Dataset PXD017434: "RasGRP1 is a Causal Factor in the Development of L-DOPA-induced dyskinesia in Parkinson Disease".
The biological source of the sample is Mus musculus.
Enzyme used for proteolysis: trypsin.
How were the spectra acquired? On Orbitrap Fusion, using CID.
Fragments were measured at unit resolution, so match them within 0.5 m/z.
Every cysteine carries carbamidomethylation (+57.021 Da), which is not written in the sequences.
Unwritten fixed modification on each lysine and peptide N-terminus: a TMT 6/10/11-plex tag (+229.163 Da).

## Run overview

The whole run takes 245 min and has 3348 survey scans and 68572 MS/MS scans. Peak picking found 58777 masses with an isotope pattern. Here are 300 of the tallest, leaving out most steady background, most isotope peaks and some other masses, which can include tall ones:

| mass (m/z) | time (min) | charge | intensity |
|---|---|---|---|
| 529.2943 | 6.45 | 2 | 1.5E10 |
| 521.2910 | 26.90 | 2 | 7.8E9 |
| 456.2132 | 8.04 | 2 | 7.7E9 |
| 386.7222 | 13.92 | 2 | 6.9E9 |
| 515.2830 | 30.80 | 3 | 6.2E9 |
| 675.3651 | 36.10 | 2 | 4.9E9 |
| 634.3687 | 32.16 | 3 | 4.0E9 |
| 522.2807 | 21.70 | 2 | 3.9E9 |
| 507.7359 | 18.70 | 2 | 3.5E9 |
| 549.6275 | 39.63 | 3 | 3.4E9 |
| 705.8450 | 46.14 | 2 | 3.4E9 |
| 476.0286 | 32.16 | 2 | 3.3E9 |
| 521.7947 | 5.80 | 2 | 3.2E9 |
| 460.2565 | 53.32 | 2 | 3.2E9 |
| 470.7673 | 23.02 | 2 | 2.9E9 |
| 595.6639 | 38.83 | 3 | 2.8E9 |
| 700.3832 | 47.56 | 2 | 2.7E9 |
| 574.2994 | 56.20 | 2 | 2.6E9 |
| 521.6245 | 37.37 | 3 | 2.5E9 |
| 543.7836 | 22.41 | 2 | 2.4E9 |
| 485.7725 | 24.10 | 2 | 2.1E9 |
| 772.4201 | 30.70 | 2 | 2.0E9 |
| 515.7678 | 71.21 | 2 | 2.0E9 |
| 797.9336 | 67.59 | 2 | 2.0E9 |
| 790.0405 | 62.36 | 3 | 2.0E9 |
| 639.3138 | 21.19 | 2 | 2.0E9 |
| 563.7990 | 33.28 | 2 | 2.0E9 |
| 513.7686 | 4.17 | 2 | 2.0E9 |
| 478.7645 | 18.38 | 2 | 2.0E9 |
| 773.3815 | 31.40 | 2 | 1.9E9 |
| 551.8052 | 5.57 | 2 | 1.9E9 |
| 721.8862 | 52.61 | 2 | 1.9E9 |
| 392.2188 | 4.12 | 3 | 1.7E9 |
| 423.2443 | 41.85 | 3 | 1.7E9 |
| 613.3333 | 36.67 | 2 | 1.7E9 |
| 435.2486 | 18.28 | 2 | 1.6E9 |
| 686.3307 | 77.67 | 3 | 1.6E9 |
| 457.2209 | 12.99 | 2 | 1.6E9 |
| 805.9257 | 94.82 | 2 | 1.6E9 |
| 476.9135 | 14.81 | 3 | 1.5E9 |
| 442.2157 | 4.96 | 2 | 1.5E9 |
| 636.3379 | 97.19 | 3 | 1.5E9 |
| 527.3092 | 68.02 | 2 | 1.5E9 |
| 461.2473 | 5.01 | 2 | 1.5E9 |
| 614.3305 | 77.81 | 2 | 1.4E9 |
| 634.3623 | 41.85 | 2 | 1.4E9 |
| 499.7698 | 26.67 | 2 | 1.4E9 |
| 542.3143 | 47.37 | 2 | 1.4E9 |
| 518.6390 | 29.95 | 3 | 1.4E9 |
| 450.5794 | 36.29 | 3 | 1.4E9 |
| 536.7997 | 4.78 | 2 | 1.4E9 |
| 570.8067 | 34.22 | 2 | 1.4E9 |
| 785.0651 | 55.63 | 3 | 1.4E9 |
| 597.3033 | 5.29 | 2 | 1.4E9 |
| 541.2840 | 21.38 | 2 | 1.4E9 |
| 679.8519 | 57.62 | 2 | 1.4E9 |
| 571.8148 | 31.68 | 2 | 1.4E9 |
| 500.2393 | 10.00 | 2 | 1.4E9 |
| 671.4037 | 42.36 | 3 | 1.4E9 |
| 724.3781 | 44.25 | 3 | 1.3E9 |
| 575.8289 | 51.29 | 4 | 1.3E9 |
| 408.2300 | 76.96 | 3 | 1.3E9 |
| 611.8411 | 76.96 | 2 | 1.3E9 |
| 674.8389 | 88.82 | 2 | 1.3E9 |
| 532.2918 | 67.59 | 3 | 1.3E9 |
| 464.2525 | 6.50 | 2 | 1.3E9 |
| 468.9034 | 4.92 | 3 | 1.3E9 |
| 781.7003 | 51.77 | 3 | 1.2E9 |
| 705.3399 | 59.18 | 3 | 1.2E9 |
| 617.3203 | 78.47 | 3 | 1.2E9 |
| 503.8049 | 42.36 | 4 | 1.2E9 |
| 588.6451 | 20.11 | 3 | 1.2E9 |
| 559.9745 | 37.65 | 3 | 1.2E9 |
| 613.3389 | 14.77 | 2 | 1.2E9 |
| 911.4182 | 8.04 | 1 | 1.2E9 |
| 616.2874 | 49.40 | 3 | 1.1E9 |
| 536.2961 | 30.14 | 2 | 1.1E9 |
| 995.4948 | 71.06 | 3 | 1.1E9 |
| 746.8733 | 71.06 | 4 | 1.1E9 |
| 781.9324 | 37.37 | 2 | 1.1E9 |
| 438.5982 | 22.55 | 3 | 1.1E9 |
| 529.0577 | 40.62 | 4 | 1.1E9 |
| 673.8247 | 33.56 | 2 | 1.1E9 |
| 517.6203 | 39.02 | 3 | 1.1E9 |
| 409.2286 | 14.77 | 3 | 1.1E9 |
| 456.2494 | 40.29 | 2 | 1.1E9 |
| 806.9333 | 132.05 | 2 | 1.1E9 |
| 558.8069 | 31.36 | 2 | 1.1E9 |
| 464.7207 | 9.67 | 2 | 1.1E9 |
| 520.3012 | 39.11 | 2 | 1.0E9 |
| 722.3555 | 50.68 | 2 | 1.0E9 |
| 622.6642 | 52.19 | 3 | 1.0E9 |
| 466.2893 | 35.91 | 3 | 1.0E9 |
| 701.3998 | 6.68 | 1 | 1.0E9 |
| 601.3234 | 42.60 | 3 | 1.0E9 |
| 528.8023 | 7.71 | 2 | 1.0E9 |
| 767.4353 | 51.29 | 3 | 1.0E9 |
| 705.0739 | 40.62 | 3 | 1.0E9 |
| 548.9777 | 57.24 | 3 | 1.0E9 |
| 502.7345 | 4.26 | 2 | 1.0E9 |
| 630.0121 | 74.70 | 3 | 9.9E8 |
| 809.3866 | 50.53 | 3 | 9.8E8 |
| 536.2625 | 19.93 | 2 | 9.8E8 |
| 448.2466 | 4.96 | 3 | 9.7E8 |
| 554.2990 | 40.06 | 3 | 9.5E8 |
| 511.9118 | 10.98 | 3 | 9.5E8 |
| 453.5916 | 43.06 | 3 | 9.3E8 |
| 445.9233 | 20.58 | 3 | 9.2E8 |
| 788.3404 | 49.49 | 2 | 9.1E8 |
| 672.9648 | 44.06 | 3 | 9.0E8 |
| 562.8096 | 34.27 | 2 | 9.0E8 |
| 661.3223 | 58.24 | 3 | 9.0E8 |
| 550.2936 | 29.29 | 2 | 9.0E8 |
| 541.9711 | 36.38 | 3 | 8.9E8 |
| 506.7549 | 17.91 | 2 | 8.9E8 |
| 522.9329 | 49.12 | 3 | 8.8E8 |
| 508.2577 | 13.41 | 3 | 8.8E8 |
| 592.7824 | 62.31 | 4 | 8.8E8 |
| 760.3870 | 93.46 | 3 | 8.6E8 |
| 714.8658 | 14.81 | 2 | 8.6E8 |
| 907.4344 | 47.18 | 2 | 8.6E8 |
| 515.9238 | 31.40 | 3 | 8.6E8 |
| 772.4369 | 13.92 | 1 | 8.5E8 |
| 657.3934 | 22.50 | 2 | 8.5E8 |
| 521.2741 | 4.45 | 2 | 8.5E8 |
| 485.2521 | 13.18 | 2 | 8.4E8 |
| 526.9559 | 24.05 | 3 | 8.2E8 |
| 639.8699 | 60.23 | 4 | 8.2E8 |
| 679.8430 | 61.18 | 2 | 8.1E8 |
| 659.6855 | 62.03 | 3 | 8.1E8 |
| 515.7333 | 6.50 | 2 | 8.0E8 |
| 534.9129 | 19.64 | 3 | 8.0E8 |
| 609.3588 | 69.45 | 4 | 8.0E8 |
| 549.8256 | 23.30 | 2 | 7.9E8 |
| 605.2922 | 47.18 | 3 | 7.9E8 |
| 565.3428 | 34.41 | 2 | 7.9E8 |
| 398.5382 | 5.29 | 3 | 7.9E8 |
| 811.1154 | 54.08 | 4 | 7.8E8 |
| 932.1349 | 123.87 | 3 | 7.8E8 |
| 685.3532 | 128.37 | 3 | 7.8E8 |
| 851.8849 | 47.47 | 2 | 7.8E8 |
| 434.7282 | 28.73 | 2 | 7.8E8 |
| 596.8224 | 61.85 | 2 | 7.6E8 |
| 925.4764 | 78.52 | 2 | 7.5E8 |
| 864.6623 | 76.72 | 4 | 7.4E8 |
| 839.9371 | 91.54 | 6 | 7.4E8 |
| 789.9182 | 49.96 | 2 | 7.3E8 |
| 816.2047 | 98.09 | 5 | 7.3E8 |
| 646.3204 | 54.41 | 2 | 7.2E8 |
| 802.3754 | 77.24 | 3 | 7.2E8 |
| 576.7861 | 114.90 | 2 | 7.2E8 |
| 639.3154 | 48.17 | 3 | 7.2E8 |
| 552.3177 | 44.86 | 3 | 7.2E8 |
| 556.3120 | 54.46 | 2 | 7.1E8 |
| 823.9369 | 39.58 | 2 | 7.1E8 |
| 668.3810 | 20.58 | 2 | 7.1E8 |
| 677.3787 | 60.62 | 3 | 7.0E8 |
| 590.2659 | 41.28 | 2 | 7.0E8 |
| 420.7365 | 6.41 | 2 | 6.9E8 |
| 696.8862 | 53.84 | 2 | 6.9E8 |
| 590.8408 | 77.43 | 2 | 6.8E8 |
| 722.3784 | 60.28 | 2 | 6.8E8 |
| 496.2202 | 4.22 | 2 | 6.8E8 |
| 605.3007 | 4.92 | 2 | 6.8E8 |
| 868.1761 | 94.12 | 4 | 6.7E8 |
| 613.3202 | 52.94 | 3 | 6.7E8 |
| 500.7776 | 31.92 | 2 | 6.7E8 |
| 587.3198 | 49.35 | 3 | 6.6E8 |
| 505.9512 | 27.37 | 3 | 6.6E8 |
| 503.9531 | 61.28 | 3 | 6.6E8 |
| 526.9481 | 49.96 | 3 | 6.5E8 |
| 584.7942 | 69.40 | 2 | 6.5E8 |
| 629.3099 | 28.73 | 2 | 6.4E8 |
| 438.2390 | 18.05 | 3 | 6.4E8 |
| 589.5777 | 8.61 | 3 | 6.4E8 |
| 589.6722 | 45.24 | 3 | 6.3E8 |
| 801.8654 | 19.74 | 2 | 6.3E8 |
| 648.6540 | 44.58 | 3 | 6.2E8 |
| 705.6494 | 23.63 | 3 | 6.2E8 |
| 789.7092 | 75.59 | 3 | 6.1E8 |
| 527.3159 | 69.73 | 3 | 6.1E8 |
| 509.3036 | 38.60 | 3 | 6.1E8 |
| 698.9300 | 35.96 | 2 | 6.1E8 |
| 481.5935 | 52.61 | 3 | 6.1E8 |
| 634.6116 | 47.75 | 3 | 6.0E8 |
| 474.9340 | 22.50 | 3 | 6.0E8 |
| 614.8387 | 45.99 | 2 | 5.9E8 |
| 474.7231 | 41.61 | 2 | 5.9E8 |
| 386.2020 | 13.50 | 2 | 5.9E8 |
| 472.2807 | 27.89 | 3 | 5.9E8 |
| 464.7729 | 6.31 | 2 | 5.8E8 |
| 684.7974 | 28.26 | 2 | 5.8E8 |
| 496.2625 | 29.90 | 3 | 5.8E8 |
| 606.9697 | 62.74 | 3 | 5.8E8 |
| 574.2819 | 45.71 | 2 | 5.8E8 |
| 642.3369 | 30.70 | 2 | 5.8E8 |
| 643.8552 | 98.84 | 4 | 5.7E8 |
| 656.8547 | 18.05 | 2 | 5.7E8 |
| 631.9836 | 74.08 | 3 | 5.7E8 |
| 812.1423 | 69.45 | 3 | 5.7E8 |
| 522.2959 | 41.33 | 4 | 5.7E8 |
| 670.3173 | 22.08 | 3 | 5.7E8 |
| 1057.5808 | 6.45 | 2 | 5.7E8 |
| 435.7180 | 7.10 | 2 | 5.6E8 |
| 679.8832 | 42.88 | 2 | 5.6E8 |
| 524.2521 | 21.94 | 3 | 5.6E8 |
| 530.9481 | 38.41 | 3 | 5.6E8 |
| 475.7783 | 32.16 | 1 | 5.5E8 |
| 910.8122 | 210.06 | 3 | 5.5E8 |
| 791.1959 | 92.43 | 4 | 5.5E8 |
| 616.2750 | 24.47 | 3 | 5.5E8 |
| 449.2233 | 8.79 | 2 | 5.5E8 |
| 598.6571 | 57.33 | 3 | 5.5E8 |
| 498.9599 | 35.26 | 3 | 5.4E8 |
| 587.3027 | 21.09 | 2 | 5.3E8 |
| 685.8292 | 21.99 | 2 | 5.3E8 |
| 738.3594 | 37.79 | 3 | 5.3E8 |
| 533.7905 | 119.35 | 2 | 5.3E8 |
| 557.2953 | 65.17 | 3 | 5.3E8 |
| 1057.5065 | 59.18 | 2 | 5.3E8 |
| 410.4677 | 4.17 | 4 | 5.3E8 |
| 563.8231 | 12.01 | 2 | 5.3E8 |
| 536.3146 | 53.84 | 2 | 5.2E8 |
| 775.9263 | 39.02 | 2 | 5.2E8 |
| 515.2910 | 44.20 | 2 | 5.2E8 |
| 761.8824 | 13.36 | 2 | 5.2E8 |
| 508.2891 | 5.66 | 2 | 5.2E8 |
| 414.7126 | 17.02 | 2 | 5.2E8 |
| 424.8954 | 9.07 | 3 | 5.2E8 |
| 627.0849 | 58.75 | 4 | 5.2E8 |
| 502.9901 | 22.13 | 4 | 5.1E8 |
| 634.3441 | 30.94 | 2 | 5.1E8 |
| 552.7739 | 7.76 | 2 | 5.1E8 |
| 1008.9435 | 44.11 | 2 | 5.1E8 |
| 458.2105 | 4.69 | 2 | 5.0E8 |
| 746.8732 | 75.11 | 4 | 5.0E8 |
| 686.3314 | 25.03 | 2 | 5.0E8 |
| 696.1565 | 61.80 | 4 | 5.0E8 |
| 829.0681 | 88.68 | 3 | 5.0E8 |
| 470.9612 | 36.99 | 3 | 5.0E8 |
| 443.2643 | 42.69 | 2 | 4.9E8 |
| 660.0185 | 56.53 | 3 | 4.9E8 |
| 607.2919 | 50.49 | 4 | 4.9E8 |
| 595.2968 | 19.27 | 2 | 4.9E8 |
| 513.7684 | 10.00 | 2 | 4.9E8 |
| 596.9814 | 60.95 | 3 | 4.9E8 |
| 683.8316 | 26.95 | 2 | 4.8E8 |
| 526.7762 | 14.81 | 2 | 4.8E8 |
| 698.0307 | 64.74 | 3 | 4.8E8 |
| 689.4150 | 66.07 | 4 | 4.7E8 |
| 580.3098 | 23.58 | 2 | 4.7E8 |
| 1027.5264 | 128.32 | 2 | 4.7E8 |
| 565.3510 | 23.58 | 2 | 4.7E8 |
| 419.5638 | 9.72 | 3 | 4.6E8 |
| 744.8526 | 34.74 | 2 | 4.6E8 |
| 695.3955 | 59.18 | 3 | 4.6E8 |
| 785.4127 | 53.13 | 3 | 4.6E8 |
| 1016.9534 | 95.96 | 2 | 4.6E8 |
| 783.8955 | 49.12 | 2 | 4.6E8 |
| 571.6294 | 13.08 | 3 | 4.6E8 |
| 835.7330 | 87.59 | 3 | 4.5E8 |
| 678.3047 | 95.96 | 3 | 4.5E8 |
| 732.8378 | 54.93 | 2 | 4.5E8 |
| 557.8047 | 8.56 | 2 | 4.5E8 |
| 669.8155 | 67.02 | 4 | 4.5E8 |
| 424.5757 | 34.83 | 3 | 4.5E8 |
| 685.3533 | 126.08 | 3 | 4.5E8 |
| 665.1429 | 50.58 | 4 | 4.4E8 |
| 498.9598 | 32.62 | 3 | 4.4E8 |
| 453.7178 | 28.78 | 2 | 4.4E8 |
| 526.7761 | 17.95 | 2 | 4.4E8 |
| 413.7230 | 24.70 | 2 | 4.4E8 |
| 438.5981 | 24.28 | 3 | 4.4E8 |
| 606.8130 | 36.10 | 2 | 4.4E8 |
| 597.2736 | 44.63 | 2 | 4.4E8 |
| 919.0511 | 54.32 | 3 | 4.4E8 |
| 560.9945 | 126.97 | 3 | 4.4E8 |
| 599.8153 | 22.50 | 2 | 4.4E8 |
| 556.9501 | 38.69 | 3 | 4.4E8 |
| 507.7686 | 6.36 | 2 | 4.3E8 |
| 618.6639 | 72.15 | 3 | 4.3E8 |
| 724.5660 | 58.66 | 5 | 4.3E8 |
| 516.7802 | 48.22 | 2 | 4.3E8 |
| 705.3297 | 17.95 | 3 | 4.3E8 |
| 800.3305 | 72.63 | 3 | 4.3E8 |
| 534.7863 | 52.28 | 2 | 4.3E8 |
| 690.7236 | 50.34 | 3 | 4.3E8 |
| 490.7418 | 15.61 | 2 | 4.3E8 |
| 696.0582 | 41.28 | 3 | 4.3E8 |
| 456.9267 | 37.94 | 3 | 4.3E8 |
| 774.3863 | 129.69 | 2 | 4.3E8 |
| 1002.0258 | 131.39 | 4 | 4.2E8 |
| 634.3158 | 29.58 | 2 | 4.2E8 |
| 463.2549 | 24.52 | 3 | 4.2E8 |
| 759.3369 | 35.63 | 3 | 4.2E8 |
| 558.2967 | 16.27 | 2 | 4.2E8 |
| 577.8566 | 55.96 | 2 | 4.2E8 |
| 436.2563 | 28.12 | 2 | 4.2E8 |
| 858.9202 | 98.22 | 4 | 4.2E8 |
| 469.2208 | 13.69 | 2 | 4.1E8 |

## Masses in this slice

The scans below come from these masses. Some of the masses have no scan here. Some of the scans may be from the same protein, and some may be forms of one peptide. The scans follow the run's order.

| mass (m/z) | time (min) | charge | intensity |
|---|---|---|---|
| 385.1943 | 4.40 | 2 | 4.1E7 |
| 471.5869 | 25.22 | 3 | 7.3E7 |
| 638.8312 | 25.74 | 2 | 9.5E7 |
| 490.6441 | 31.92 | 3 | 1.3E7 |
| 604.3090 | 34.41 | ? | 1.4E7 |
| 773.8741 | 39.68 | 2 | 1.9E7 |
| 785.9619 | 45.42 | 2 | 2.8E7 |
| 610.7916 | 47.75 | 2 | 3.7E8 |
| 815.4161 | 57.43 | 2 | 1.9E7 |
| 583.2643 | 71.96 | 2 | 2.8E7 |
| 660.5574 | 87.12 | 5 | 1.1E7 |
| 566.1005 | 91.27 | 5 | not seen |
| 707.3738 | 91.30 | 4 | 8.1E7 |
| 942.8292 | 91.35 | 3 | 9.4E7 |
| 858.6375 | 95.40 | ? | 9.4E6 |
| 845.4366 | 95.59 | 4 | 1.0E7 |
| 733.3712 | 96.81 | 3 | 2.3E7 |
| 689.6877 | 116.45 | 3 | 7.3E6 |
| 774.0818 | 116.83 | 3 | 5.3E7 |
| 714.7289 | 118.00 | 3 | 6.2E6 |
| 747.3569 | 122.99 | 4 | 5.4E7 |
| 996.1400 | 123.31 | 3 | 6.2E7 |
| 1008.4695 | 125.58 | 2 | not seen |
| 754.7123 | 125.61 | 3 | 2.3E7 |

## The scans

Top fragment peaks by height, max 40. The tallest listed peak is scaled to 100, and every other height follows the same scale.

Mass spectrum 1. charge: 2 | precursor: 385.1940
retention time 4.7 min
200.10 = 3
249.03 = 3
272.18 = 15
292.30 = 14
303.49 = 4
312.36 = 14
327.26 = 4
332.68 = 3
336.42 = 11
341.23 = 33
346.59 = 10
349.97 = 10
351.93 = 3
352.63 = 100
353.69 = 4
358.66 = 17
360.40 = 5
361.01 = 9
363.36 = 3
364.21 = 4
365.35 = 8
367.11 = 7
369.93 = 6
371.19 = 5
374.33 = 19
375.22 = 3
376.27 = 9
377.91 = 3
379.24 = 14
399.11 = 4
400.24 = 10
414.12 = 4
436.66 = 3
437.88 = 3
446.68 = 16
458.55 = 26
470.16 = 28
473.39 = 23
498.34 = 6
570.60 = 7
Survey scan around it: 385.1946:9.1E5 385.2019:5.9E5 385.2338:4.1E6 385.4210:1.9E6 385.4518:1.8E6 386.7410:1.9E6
Fragment matches: no ion series assigned
ID: no reliable match

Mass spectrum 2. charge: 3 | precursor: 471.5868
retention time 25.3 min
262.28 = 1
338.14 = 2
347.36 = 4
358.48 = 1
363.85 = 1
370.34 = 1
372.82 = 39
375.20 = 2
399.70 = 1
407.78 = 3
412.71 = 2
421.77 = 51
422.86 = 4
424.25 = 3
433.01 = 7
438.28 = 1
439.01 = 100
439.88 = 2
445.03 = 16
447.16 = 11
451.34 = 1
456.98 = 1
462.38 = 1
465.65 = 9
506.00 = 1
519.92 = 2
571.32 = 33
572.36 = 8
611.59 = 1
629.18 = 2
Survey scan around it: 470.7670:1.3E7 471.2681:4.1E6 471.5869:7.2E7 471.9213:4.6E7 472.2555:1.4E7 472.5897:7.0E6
Fragment matches: y3 = 375.20, y5 = 571.32, b4^2 = 338.14, b5^2 = 421.77, b7^2 = 519.92, b5-98^2 = 372.82, prec-98^3 = 439.01, prec-18^3 = 465.65, y5 M+1 = 572.36
ID: TTSRS[+79.9663]PVLSR
Confidence: leaning, 80%
Alternatives: something unlisted [doubtful, 20%]
Protein: non-specific serine/threonine protein kinase (Map4k4, A0A0A6YW53), if the peptide is right

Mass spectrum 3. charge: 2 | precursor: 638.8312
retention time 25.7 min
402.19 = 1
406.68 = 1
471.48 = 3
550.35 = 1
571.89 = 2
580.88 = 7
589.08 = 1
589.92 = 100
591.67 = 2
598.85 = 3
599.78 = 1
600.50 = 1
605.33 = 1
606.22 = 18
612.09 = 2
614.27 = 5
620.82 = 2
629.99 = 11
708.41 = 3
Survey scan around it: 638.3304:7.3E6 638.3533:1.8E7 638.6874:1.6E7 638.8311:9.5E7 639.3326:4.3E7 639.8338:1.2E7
Fragment matches: y5 = 708.41, b3-98 = 471.48, prec-98^2 = 589.92, prec-18^2 = 629.99
ID: TAS[+79.9663]ASSSK
Confidence: leaning, 75%
Alternatives: T[+79.9663]ASASSSK [doubtful, 5%]; TASAS[+79.9663]SSK [doubtful, 5%]; something unlisted [doubtful, 15%]
The site of the modification is ambiguous.
Protein: Hyccin 2 (Hycc2, Q8C729)

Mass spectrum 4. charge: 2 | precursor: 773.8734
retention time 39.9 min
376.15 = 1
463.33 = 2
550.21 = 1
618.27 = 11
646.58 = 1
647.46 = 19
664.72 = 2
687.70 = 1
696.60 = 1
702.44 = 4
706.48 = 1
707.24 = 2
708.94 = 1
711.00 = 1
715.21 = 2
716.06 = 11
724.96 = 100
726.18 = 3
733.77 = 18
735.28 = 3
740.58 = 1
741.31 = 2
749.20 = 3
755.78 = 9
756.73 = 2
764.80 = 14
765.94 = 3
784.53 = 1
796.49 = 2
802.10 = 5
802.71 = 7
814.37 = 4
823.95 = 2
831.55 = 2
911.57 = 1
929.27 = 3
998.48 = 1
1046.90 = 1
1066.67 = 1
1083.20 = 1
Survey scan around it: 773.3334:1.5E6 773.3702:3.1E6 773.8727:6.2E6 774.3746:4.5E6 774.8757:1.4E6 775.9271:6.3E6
Fragment matches: no ion series assigned
ID: no confident match

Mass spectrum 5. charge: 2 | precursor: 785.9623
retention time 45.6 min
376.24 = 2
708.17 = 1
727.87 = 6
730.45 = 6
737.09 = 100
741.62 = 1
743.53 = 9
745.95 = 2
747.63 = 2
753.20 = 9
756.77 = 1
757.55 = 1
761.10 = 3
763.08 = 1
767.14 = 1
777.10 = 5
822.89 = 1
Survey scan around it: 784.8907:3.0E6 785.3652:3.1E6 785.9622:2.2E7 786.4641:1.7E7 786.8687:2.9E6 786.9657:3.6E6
Fragment matches: y1 = 376.24, y5 = 730.45, b3-98 = 743.53, prec-98^2 = 737.09, prec-18^2 = 777.10
ID: SKS[+79.9663]PASVK
Confidence: leaning, 75%
Alternatives: S[+79.9663]KSPASVK [doubtful, 10%]
The site of the modification is ambiguous.
Protein: Isoform 3 of Serine/threonine-protein kinase DCLK2 (Dclk2, Q6PGN3-3) (or a close relative)

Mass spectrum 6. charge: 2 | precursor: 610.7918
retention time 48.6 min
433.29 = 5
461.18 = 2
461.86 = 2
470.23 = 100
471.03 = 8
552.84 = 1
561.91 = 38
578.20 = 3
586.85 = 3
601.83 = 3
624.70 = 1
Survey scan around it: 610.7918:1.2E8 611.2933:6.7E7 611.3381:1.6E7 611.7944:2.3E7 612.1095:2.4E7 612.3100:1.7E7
Fragment matches: no ion series assigned
ID: none found

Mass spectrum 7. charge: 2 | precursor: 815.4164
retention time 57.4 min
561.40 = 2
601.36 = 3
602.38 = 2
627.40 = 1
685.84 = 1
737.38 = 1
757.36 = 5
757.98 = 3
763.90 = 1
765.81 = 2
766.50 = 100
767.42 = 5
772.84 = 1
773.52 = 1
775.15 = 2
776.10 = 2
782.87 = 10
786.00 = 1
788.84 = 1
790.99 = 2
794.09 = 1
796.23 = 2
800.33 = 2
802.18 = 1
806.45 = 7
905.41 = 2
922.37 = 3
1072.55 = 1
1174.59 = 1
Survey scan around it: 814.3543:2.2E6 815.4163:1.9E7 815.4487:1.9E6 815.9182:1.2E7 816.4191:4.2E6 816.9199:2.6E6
Fragment matches: y10-98 = 1174.59, b4-98 = 627.40, b6-18 = 922.37, prec-98^2 = 766.50, prec-18^2 = 806.45
ID: QSLS[+79.9663]QSEGAGK
Confidence: tentative, 45%
Alternatives: QSLSQS[+79.9663]EGAGK [doubtful, 30%]; QS[+79.9663]LSQSEGAGK [doubtful, 10%]
The site of the modification is ambiguous.
Protein: Oxysterol-binding protein (Osbpl6, Q5DTM2)

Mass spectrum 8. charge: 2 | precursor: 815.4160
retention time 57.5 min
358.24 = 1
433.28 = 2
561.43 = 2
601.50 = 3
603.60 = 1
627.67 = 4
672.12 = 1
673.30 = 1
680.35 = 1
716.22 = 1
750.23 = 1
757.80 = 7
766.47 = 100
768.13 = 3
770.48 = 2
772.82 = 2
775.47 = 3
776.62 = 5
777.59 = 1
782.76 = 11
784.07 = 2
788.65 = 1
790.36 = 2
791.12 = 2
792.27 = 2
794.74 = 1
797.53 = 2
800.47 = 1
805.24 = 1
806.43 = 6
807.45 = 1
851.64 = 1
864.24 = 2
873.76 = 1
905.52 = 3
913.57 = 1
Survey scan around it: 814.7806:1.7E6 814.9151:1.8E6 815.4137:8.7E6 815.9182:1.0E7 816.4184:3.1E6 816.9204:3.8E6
Fragment matches: y4 = 561.43, y7 = 905.52, prec-98^2 = 766.47, prec-18^2 = 806.43
ID: QSLS[+79.9663]QSEGAGK
Confidence: tentative, 50%
Alternatives: QS[+79.9663]LSQSEGAGK [tentative, 45%]
The site of the modification is ambiguous.
Protein: Oxysterol-binding protein (Osbpl6, Q5DTM2)

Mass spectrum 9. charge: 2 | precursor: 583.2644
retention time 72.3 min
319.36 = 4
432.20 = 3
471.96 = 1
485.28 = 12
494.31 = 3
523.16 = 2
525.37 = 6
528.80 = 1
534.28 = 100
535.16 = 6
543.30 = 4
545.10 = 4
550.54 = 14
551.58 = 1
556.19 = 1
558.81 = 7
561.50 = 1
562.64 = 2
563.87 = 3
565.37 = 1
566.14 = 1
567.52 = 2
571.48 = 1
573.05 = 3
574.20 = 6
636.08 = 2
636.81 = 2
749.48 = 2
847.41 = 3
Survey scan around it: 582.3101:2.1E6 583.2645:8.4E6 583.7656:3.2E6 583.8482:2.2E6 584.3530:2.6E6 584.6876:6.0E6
Fragment matches: y3 = 319.36, y4 = 432.20, b5 = 847.41, b3-98 = 523.16, b5-98 = 749.48, prec-98^2 = 534.28, prec-18^2 = 574.20
ID: S[+79.9663]GS[+79.9663]IIGSR
Confidence: fairly confident, 90%
Alternatives: none close
Protein: Serine/arginine-rich splicing factor 7 (Srsf7, Q8BL97)

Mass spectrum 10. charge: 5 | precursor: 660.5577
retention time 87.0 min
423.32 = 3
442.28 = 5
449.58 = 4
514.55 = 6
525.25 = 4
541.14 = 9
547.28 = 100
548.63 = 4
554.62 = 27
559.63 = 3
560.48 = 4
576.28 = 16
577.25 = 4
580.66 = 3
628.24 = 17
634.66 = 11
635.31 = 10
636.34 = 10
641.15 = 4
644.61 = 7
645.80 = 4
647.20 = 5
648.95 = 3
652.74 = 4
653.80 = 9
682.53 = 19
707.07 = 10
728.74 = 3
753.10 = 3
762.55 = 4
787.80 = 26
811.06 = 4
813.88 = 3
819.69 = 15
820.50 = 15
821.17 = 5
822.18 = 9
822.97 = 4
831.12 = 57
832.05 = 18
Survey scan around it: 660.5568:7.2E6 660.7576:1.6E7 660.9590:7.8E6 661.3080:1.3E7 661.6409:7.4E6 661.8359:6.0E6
Fragment matches: y3 = 560.48, y9^2 = 707.07, y11^3 = 547.28, y12^3 = 576.28, b8^2 = 653.80, b9^2 = 682.53, b11^2 = 787.80, b12^2 = 831.12, b12-18^2 = 822.18
ID: DKTESVTSGPLSPEGS[+79.9663]PSKSPSK
Confidence: doubtful, 35%
Alternatives: DKTESVTSGPLSPEGSPSKS[+79.9663]PSK [doubtful, 25%]; DKTESVTSGPLSPEGSPS[+79.9663]KSPSK [doubtful, 15%]; DKTESVTSGPLS[+79.9663]PEGSPSKSPSK [doubtful, 5%]; something unlisted [doubtful, 20%]
The site of the modification is ambiguous.
Protein: Beta-adducin (Add2, Q9QYB8)

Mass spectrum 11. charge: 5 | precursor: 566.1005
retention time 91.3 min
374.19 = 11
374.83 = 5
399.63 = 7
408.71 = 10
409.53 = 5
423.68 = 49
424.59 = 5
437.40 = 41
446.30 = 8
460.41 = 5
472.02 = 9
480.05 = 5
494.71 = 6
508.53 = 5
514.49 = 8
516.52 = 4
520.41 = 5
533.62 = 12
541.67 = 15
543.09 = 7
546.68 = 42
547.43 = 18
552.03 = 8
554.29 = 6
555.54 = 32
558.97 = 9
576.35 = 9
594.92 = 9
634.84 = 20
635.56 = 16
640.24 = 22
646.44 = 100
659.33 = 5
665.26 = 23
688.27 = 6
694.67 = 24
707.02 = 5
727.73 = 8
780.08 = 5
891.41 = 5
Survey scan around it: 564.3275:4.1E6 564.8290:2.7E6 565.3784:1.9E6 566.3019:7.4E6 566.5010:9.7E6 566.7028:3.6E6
Fragment matches: y9^2 = 707.02, y12^3 = 576.35, y15^3 = 665.26, b2 = 460.41, b3 = 547.43, b4 = 646.44, b7 = 891.41, b10^2 = 594.92, b14^2 = 780.08, y3 or y14-18^3 = 640.24, prec-98^5 = 546.68
ID: TESVTSGPLSPEGSPSKSPS[+79.9663]K
Confidence: tentative, 55%
Alternatives: TESVTSGPLSPEGSPSKS[+79.9663]PSK [doubtful, 30%]; TESVTSGPLS[+79.9663]PEGSPSKSPSK [doubtful, 5%]
The site of the modification is ambiguous.
Protein: Beta-adducin (Add2, Q9QYB8)

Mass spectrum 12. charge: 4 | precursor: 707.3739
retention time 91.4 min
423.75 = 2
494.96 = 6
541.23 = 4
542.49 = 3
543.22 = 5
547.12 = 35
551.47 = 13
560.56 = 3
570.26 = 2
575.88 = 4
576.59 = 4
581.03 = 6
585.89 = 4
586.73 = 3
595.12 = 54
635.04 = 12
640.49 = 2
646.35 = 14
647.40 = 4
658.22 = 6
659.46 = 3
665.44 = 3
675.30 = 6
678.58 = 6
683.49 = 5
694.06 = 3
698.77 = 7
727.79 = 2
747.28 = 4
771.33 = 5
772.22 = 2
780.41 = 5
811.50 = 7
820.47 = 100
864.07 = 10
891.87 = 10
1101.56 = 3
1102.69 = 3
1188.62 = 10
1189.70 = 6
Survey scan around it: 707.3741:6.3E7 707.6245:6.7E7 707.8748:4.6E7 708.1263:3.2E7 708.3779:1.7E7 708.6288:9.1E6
Fragment matches: y7 = 1188.62, y7^2 = 595.12, b3 = 547.12, b4 = 646.35, b5 = 747.28, b9 = 1101.56, b9^2 = 551.47, b10^2 = 635.04, b11^2 = 683.49, b12-98^2 = 698.77, y7 M+1 = 1189.70
ID: TESVTSGPLS[+79.9663]PEGSPSKSPSK
Confidence: tentative, 55%
Alternatives: TESVTSGPLSPEGSPS[+79.9663]KSPSK [doubtful, 15%]; TESVTSGPLSPEGSPSKS[+79.9663]PSK [doubtful, 15%]; TESVTSGPLSPEGSPSKSPS[+79.9663]K [doubtful, 10%]
The site of the modification is ambiguous.
Protein: Beta-adducin (Add2, Q9QYB8)

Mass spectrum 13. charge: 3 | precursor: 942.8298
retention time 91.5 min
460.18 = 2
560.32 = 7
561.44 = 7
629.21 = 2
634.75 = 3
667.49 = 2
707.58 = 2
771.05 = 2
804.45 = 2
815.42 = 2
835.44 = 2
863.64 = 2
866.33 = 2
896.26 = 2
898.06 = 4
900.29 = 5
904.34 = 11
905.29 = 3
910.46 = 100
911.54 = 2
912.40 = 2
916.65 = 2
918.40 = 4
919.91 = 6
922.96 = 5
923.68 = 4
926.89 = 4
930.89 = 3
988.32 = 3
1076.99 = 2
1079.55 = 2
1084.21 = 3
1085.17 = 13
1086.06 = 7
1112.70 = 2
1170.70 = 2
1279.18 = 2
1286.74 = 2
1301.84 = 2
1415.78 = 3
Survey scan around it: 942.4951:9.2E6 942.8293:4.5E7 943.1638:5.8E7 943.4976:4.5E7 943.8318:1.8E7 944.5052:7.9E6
Fragment matches: y3 = 560.32, b8 = 988.32, b18-98^2 = 1085.17, prec-98^3 = 910.46
ID: TESVTSGPLSPEGSPSKS[+79.9663]PSK
Confidence: leaning, 70%
Alternatives: TESVTSGPLS[+79.9663]PEGSPSKSPSK [doubtful, 5%]; TESVTSGPLSPEGSPS[+79.9663]KSPSK [doubtful, 5%]; something unlisted [doubtful, 20%]
The site of the modification is ambiguous.
Protein: Beta-adducin (Add2, Q9QYB8)

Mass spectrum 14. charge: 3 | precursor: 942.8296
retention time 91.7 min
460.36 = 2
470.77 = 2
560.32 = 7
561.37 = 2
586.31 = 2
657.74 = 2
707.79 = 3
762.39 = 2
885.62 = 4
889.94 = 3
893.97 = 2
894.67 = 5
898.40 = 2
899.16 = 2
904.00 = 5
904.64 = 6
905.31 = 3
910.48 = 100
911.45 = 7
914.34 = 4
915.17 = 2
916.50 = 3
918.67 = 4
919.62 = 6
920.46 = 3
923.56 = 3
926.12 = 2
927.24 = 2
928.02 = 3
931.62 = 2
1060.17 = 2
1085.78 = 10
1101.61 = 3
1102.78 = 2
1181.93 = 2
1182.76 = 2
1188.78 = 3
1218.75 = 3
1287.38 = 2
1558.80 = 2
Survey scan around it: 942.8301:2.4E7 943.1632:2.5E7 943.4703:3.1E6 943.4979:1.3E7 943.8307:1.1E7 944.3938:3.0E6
Fragment matches: y3 = 560.32, b2 = 460.36, b9 = 1101.61, b10 = 1188.78, b12^2 = 707.79, b14 = 1558.80, y10-18^2 = 762.39, y14-98^2 = 919.62, prec-98^3 = 910.48, y3 M+1 = 561.37, b9 M+1 = 1102.78
ID: TESVTSGPLSPEGSPSKS[+79.9663]PSK
Confidence: tentative, 55%
Alternatives: TESVTSGPLSPEGSPS[+79.9663]KSPSK [doubtful, 20%]; TESVTSGPLSPEGS[+79.9663]PSKSPSK [doubtful, 10%]; something unlisted [doubtful, 15%]
The site of the modification is ambiguous.
Protein: Beta-adducin (Add2, Q9QYB8)

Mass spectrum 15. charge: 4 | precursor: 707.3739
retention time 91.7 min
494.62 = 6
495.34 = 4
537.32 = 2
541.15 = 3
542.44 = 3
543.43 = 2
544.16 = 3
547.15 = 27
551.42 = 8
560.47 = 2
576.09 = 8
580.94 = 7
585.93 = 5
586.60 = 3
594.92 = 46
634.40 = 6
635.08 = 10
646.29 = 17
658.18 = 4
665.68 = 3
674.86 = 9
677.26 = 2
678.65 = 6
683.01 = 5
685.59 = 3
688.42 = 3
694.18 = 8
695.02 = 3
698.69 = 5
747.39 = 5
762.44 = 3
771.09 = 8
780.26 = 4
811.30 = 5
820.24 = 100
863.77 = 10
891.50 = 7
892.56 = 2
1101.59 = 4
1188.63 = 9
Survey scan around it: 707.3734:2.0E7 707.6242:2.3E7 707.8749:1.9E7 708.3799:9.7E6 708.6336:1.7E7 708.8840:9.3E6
Fragment matches: y3 = 560.47, y7^2 = 635.08, y11^2 = 820.24, y12^2 = 863.77, y12^3 = 576.09, b5 = 747.39, b7 = 891.50, b9 = 1101.59, b10 = 1188.63, b10^2 = 594.92, y6-98^2 = 537.32, b3 or y11^3 = 547.15, b4 or y14^3 = 646.29, y11-98^2 or b14-18^2 = 771.09, b7 M+1 = 892.56
ID: TESVTSGPLSPEGSPSKS[+79.9663]PSK
Confidence: tentative, 40%
Alternatives: TESVTSGPLS[+79.9663]PEGSPSKSPSK [doubtful, 30%]; TESVTSGPLSPEGSPS[+79.9663]KSPSK [doubtful, 20%]
The site of the modification is ambiguous.
Protein: Beta-adducin (Add2, Q9QYB8)

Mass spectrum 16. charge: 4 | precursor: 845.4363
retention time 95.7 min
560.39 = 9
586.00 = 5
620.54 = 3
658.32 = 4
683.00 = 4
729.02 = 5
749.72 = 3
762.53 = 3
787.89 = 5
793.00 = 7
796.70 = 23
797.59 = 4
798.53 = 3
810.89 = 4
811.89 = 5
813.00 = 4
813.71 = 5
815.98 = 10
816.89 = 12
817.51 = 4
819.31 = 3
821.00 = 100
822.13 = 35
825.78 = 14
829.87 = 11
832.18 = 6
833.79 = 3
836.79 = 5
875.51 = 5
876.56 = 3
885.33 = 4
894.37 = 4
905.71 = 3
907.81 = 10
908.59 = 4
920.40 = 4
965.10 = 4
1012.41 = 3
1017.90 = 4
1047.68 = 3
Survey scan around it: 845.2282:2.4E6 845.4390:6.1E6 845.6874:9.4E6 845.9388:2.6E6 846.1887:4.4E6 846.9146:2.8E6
Fragment matches: y3 = 560.39, y19^3 = 816.89, b20-98^3 = 907.81, prec-98^4 = 821.00
ID: DKTESVTSGPLS[+79.9663]PEGSPSKS[+79.9663]PSK
Confidence: doubtful, 25%
Alternatives: DKTESVTSGPLS[+79.9663]PEGS[+79.9663]PSKSPSK [doubtful, 15%]; DKTESVTSGPLSPEGS[+79.9663]PSKS[+79.9663]PSK [doubtful, 10%]; something unlisted [tentative, 50%]
The site of the modification is ambiguous.
Protein: Beta-adducin (Add2, Q9QYB8), if the peptide is right

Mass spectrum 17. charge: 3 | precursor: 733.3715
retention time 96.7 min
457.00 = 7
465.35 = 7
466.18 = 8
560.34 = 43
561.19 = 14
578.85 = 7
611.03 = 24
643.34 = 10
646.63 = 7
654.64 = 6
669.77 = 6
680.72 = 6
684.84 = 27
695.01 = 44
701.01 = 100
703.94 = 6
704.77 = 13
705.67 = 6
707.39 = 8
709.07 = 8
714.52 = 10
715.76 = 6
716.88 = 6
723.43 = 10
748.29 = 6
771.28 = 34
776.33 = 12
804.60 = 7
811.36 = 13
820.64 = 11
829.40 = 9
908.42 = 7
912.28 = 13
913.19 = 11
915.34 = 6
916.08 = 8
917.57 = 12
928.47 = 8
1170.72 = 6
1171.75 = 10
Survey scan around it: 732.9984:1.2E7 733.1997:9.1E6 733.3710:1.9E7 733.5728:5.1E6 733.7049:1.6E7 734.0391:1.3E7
Fragment matches: y3 = 560.34, y10^2 = 654.64, b13^2 = 776.33, b16^2 = 912.28, b10-98 = 1170.72, b14-98^2 = 771.28, prec-98^3 = 701.01, y3 M+1 = 561.19
ID: TESVTSGPLS[+79.9663]PEGSPSK
Confidence: leaning, 65%
Alternatives: TESVTS[+79.9663]GPLSPEGSPSK [doubtful, 10%]; TESVTSGPLSPEGS[+79.9663]PSK [doubtful, 10%]; TESVT[+79.9663]SGPLSPEGSPSK [doubtful, 5%]; something unlisted [doubtful, 10%]
The site of the modification is ambiguous.
Protein: Beta-adducin (Add2, Q9QYB8)

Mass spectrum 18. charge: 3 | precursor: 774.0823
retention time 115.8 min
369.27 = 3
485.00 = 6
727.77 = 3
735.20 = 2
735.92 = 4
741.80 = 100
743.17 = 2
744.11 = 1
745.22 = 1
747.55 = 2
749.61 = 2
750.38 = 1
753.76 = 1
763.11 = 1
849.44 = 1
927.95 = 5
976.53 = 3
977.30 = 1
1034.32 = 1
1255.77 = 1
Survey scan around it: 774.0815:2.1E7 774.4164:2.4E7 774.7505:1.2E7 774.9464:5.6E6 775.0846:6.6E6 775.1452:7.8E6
Fragment matches: y3 = 369.27, y6^2 = 485.00, y10^2 = 727.77, b13-98^2 = 927.95, prec-98^3 = 741.80
ID: LNAT[+79.9663]ASLEQDKIEPPR
Confidence: doubtful, 30%
Alternatives: LNATAS[+79.9663]LEQDKIEPPR [doubtful, 30%]; something unlisted [tentative, 40%]
The site of the modification is ambiguous.
Protein: Wolframin (Wfs1, P56695), if the peptide is right

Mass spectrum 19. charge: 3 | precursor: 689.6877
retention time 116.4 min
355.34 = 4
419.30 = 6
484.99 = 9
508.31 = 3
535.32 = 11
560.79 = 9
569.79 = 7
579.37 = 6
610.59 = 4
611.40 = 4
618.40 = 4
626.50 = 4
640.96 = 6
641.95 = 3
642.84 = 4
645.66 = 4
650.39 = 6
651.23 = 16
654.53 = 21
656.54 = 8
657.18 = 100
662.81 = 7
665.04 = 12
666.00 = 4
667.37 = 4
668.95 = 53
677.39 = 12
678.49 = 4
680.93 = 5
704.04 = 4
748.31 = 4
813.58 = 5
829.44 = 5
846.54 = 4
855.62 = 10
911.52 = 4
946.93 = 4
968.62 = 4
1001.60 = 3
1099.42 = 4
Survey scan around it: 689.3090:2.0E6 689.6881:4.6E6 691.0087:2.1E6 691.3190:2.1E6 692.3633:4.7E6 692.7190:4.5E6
Fragment matches: y5 = 677.39, y6 = 748.31, y7 = 911.52, y9 = 1099.42, b4 = 626.50, b6 = 855.62, b7 = 968.62, b7^2 = 484.99, b8^2 = 535.32, b15^2 = 946.93, y4-98 = 508.31, y5-98 = 579.37, y6-98 = 650.39, y7-98 = 813.58, y9-98 = 1001.60, b10-18^2 = 651.23, b14-98^2 = 829.44, prec-98^3 = 657.18, y5 M+1 = 678.49
ID: ALPDTQITSYAAT[+79.9663]LHR
Confidence: fairly confident, 95%
Alternatives: none close
Protein: Hyccin 2 (Hycc2, Q8C729)

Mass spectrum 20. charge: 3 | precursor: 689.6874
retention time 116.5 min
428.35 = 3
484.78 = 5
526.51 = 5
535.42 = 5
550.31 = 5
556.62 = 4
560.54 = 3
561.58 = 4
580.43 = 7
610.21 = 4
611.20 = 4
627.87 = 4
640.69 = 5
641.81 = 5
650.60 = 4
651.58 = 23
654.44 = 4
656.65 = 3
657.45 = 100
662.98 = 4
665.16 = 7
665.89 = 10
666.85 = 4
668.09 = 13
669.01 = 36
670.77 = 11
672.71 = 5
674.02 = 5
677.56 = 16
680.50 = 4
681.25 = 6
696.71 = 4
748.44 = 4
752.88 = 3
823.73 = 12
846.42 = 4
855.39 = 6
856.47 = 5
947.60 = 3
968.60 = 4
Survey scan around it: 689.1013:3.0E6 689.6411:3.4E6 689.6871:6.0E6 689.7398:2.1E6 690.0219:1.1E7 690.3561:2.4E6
Fragment matches: y6 = 668.09, y9^2 = 550.31, y11^2 = 670.77, b6 = 855.39, b7 = 968.60, b10-98^2 = 651.58, prec-98^3 = 657.45
ID: ALPDTQITS[+79.9663]YAATLHR
Confidence: tentative, 60%
Alternatives: ALPDTQIT[+79.9663]SYAATLHR [doubtful, 10%]; ALPDTQITSYAAT[+79.9663]LHR [doubtful, 10%]; ALPDTQITSY[+79.9663]AATLHR [doubtful, 5%]
The site of the modification is ambiguous.
Protein: Hyccin 2 (Hycc2, Q8C729)

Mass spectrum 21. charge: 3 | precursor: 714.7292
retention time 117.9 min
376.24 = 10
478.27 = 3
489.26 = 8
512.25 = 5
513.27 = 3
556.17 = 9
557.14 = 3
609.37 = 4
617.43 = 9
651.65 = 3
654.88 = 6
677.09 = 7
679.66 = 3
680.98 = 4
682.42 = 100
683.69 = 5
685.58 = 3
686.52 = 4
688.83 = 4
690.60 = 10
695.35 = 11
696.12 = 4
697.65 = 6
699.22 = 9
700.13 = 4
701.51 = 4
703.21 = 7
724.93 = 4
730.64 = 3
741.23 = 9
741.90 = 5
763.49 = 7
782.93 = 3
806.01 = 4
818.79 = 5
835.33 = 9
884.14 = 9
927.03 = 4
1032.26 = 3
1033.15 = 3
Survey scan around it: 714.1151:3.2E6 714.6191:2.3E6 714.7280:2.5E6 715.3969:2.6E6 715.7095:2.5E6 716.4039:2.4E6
Fragment matches: y1 = 376.24, y2 = 489.26, y3 = 617.43, y4 = 730.64, b3 = 512.25, b4 = 609.37, b13^2 = 763.49, b15^2 = 884.14, b15-98^2 = 835.33, prec-98^3 = 682.42
ID: NPAPPVGSAS[+79.9663]PQLQIK
Confidence: fairly confident, 85%
Alternatives: NPAPPVGS[+79.9663]ASPQLQIK [doubtful, 10%]
The site of the modification is ambiguous.
Protein: MICAL-like protein 1 (Micall1, Q8BGT6)

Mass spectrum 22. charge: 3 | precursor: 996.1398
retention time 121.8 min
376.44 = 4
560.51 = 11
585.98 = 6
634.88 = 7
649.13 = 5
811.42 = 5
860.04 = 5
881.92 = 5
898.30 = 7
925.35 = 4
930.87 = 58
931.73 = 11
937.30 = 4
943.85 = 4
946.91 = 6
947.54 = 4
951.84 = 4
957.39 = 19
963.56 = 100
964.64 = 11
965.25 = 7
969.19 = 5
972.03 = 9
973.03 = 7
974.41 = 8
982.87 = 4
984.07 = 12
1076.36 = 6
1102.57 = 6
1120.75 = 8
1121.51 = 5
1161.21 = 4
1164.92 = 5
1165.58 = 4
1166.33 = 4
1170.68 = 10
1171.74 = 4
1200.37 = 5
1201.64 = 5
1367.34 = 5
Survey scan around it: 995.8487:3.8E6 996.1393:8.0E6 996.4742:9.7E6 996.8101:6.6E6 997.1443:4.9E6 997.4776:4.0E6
Fragment matches: y1 = 376.44, y3 = 560.51, y16^2 = 1120.75, b16^2 = 951.84, b18-98^2 = 1164.92, y7-98 or b10-98 = 1170.68, prec-98^3 = 963.56
ID: TESVTSGPLS[+79.9663]PEGS[+79.9663]PSKS[+79.9663]PSK
Confidence: doubtful, 25%
Alternatives: TES[+79.9663]VTSGPLSPEGS[+79.9663]PSKS[+79.9663]PSK [doubtful, 10%]; TESVTSGPLS[+79.9663]PEGS[+79.9663]PS[+79.9663]KSPSK [doubtful, 10%]; T[+79.9663]ESVTSGPLSPEGS[+79.9663]PSKS[+79.9663]PSK [doubtful, 5%]; something unlisted [tentative, 50%]
The site of the modification is ambiguous.
Protein: Beta-adducin (Add2, Q9QYB8), if the peptide is right

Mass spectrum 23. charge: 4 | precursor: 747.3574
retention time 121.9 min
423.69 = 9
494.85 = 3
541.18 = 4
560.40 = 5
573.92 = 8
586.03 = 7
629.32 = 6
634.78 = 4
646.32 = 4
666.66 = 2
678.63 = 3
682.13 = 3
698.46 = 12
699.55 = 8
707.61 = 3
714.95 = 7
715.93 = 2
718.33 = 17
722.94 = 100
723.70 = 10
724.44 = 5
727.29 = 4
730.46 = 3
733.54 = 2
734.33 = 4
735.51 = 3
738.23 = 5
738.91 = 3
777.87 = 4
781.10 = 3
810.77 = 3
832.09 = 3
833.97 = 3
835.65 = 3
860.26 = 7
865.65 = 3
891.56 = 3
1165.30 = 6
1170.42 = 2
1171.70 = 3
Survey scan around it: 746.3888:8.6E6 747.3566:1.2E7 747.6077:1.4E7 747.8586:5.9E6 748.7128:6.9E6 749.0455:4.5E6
Fragment matches: y3 = 560.40, b4 = 646.32, b7 = 891.56, b18-98^2 = 1165.30, y8^2 or y15^3 = 718.33, prec-98^4 = 722.94
ID: TESVTSGPLS[+79.9663]PEGS[+79.9663]PSKS[+79.9663]PSK
Confidence: tentative, 55%
Alternatives: TESVTSGPLS[+79.9663]PEGSPS[+79.9663]KS[+79.9663]PSK [doubtful, 20%]; TESVTSGPLS[+79.9663]PEGS[+79.9663]PS[+79.9663]KSPSK [doubtful, 5%]; something unlisted [doubtful, 20%]
The site of the modification is ambiguous.
Protein: Beta-adducin (Add2, Q9QYB8)

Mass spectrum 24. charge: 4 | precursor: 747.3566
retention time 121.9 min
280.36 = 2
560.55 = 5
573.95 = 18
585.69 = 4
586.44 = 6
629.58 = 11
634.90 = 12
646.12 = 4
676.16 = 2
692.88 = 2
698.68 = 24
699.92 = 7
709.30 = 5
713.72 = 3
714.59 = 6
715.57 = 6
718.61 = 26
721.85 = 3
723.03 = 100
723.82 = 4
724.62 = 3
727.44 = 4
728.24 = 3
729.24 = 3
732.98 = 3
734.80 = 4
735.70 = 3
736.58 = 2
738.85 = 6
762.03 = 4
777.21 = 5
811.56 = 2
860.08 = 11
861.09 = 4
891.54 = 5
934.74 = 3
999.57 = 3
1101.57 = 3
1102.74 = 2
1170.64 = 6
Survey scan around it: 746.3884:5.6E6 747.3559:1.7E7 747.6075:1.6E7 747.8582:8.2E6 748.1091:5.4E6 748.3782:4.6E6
Fragment matches: y3 = 560.55, y11^3 = 573.95, b7 = 891.54, b9 = 1101.57, y14-98^2 = 999.57, y4-98 or y12^3 = 629.58, y8^2 or y15^3 = 718.61, y11^2 or b14^2 = 860.08, prec-98^4 = 723.03, b9 M+1 = 1102.74
ID: TESVTSGPLS[+79.9663]PEGS[+79.9663]PSKS[+79.9663]PSK
Confidence: leaning, 80%
Alternatives: TESVTSGPLS[+79.9663]PEGS[+79.9663]PS[+79.9663]KSPSK [doubtful, 5%]; something unlisted [doubtful, 15%]
The site of the modification is ambiguous.
Protein: Beta-adducin (Add2, Q9QYB8)

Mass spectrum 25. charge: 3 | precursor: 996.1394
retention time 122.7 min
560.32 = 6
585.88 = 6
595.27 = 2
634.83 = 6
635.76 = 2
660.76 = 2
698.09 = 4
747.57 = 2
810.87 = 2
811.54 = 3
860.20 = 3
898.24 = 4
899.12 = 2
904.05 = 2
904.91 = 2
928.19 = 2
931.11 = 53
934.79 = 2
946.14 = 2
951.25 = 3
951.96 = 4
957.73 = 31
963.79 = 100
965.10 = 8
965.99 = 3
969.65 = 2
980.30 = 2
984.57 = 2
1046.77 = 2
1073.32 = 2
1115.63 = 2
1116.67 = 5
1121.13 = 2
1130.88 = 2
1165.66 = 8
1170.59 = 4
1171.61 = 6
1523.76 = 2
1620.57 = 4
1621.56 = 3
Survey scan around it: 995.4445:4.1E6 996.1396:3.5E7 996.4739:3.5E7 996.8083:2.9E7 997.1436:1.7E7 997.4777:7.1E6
Fragment matches: y3 = 560.32, b16^2 = 951.96, y9-98^2 = 698.09, y10-98 = 1523.76, y13-98^2 = 951.25, prec-98^3 = 963.79
ID: TESVTSGPLS[+79.9663]PEGS[+79.9663]PSKS[+79.9663]PSK
Confidence: doubtful, 30%
Alternatives: TES[+79.9663]VTSGPLSPEGS[+79.9663]PSKS[+79.9663]PSK [doubtful, 10%]; TESVTS[+79.9663]GPLSPEGS[+79.9663]PSKS[+79.9663]PSK [doubtful, 10%]; T[+79.9663]ESVTSGPLSPEGS[+79.9663]PSKS[+79.9663]PSK [doubtful, 10%]; something unlisted [tentative, 40%]
The site of the modification is ambiguous.
Protein: Beta-adducin (Add2, Q9QYB8), if the peptide is right

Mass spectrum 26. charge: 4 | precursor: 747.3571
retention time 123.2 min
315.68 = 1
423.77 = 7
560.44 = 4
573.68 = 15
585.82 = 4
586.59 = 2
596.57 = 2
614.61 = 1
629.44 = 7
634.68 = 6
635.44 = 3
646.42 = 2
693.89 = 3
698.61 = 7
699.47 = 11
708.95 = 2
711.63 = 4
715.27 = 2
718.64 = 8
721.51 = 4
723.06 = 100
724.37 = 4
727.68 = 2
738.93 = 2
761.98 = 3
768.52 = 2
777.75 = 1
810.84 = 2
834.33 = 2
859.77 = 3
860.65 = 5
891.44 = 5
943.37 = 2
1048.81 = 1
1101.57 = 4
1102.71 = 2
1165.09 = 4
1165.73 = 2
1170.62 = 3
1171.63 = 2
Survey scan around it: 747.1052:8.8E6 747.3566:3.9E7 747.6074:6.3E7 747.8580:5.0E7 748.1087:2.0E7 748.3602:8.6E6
Fragment matches: y3 = 560.44, y11^3 = 573.68, b4 = 646.42, b6 = 834.33, b7 = 891.44, b9 = 1101.57, b12-18^2 = 738.93, b18-98^2 = 1165.09, y15^3 or y8^2 = 718.64, prec-98^4 = 723.06, b9 M+1 = 1102.71
ID: TESVTSGPLS[+79.9663]PEGS[+79.9663]PSKS[+79.9663]PSK
Confidence: leaning, 75%
Alternatives: TESVTSGPLS[+79.9663]PEGS[+79.9663]PS[+79.9663]KSPSK [doubtful, 10%]; TESVTSGPLS[+79.9663]PEGSPS[+79.9663]KS[+79.9663]PSK [doubtful, 10%]
The site of the modification is ambiguous.
Protein: Beta-adducin (Add2, Q9QYB8)

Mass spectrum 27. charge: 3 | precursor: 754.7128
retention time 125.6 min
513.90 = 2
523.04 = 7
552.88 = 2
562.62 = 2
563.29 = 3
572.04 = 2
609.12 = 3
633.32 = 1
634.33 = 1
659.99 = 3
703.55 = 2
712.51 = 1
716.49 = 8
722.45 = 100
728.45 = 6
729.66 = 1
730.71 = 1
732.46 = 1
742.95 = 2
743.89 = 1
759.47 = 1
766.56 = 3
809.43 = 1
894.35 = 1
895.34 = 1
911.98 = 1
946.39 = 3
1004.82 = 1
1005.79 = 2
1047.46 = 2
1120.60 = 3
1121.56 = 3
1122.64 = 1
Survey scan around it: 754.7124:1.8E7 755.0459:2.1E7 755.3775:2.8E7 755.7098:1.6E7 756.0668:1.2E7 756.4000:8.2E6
Fragment matches: b8 = 1120.60, b12-98^2 = 766.56, prec-98^3 = 722.45, b8 M+1 = 1121.56
ID: LSTFMPVDERGS[+79.9663]QEK
Confidence: confident, 99%
Alternatives: none close
Protein: Protocadherin 7 (Pcdh7, A0A0A6YY83)

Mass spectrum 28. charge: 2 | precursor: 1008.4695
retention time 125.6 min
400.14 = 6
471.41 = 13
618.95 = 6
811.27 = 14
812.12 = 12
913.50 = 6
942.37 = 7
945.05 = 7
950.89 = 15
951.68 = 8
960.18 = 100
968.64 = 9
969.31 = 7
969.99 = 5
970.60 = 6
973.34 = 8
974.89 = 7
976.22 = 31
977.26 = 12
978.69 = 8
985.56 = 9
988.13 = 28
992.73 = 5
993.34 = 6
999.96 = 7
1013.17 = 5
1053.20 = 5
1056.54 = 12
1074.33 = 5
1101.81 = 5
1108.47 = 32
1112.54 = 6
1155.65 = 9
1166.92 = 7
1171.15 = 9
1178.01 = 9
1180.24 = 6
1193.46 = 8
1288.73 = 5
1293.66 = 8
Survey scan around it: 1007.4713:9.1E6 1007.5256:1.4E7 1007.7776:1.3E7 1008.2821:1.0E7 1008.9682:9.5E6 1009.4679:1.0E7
Fragment matches: no ion series assigned
ID: unknown

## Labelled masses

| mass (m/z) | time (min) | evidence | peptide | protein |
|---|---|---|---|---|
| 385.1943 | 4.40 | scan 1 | unknown | - |
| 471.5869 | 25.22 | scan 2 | TTSRS[+79.9663]PVLSR (uncertain) | Map4k4, if the peptide is right |
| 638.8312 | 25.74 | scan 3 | TAS[+79.9663]ASSSK (site uncertain) | Hycc2 |
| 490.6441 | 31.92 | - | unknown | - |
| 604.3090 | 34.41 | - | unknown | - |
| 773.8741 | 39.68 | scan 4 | unknown | - |
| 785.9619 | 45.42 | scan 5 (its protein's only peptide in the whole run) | SKS[+79.9663]PASVK (site uncertain) | Dclk2 (or a close relative) (rests on one peptide) |
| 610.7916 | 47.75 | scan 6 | unknown | - |
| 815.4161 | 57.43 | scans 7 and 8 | QSLS[+79.9663]QSEGAGK (site uncertain) | Osbpl6 |
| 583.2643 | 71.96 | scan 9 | S[+79.9663]GS[+79.9663]IIGSR | Srsf7 |
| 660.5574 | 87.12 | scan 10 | DKTESVTSGPLSPEGS[+79.9663]PSKSPSK (site uncertain) | Add2 |
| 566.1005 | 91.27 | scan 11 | TESVTSGPLSPEGSPSKSPS[+79.9663]K (site uncertain) | Add2 |
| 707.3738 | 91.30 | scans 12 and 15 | TESVTSGPLS[+79.9663]PEGSPSKSPSK (site uncertain) | Add2 |
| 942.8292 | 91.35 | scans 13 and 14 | TESVTSGPLSPEGSPSKS[+79.9663]PSK (site uncertain) | Add2 |
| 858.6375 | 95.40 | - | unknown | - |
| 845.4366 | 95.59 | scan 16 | DKTESVTSGPLS[+79.9663]PEGSPSKS[+79.9663]PSK (only a guess) | Add2, if the peptide is right |
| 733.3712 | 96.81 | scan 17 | TESVTSGPLS[+79.9663]PEGSPSK (site uncertain) | Add2 |
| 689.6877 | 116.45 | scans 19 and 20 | ALPDTQITSYAAT[+79.9663]LHR | Hycc2 |
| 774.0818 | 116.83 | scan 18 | LNAT[+79.9663]ASLEQDKIEPPR (only a guess) | Wfs1, if the peptide is right |
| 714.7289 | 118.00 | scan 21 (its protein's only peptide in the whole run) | NPAPPVGSAS[+79.9663]PQLQIK (site uncertain) | Micall1 (rests on one peptide) |
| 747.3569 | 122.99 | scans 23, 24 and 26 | TESVTSGPLS[+79.9663]PEGS[+79.9663]PSKS[+79.9663]PSK (site uncertain) | Add2 |
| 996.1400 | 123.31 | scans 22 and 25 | TESVTSGPLS[+79.9663]PEGS[+79.9663]PSKS[+79.9663]PSK (only a guess) | Add2, if the peptide is right |
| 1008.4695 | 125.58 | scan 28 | unknown | - |
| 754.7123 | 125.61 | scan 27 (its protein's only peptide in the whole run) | LSTFMPVDERGS[+79.9663]QEK | Pcdh7 (rests on one peptide) |

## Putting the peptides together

- Scans 3, 19 and 20: 2 peptides of Hyccin 2 (Hycc2, Q8C729). These scans cover residues 18-33 and 448-455 of its 530 residues.
- Scans 10, 11, 12, 13, 14, 15, 17, 23, 24 and 26: 3 peptides of Beta-adducin (Add2, Q9QYB8). These scans cover residues 681-703 of its 725 residues. Scans 16, 22 and 25 may belong here too.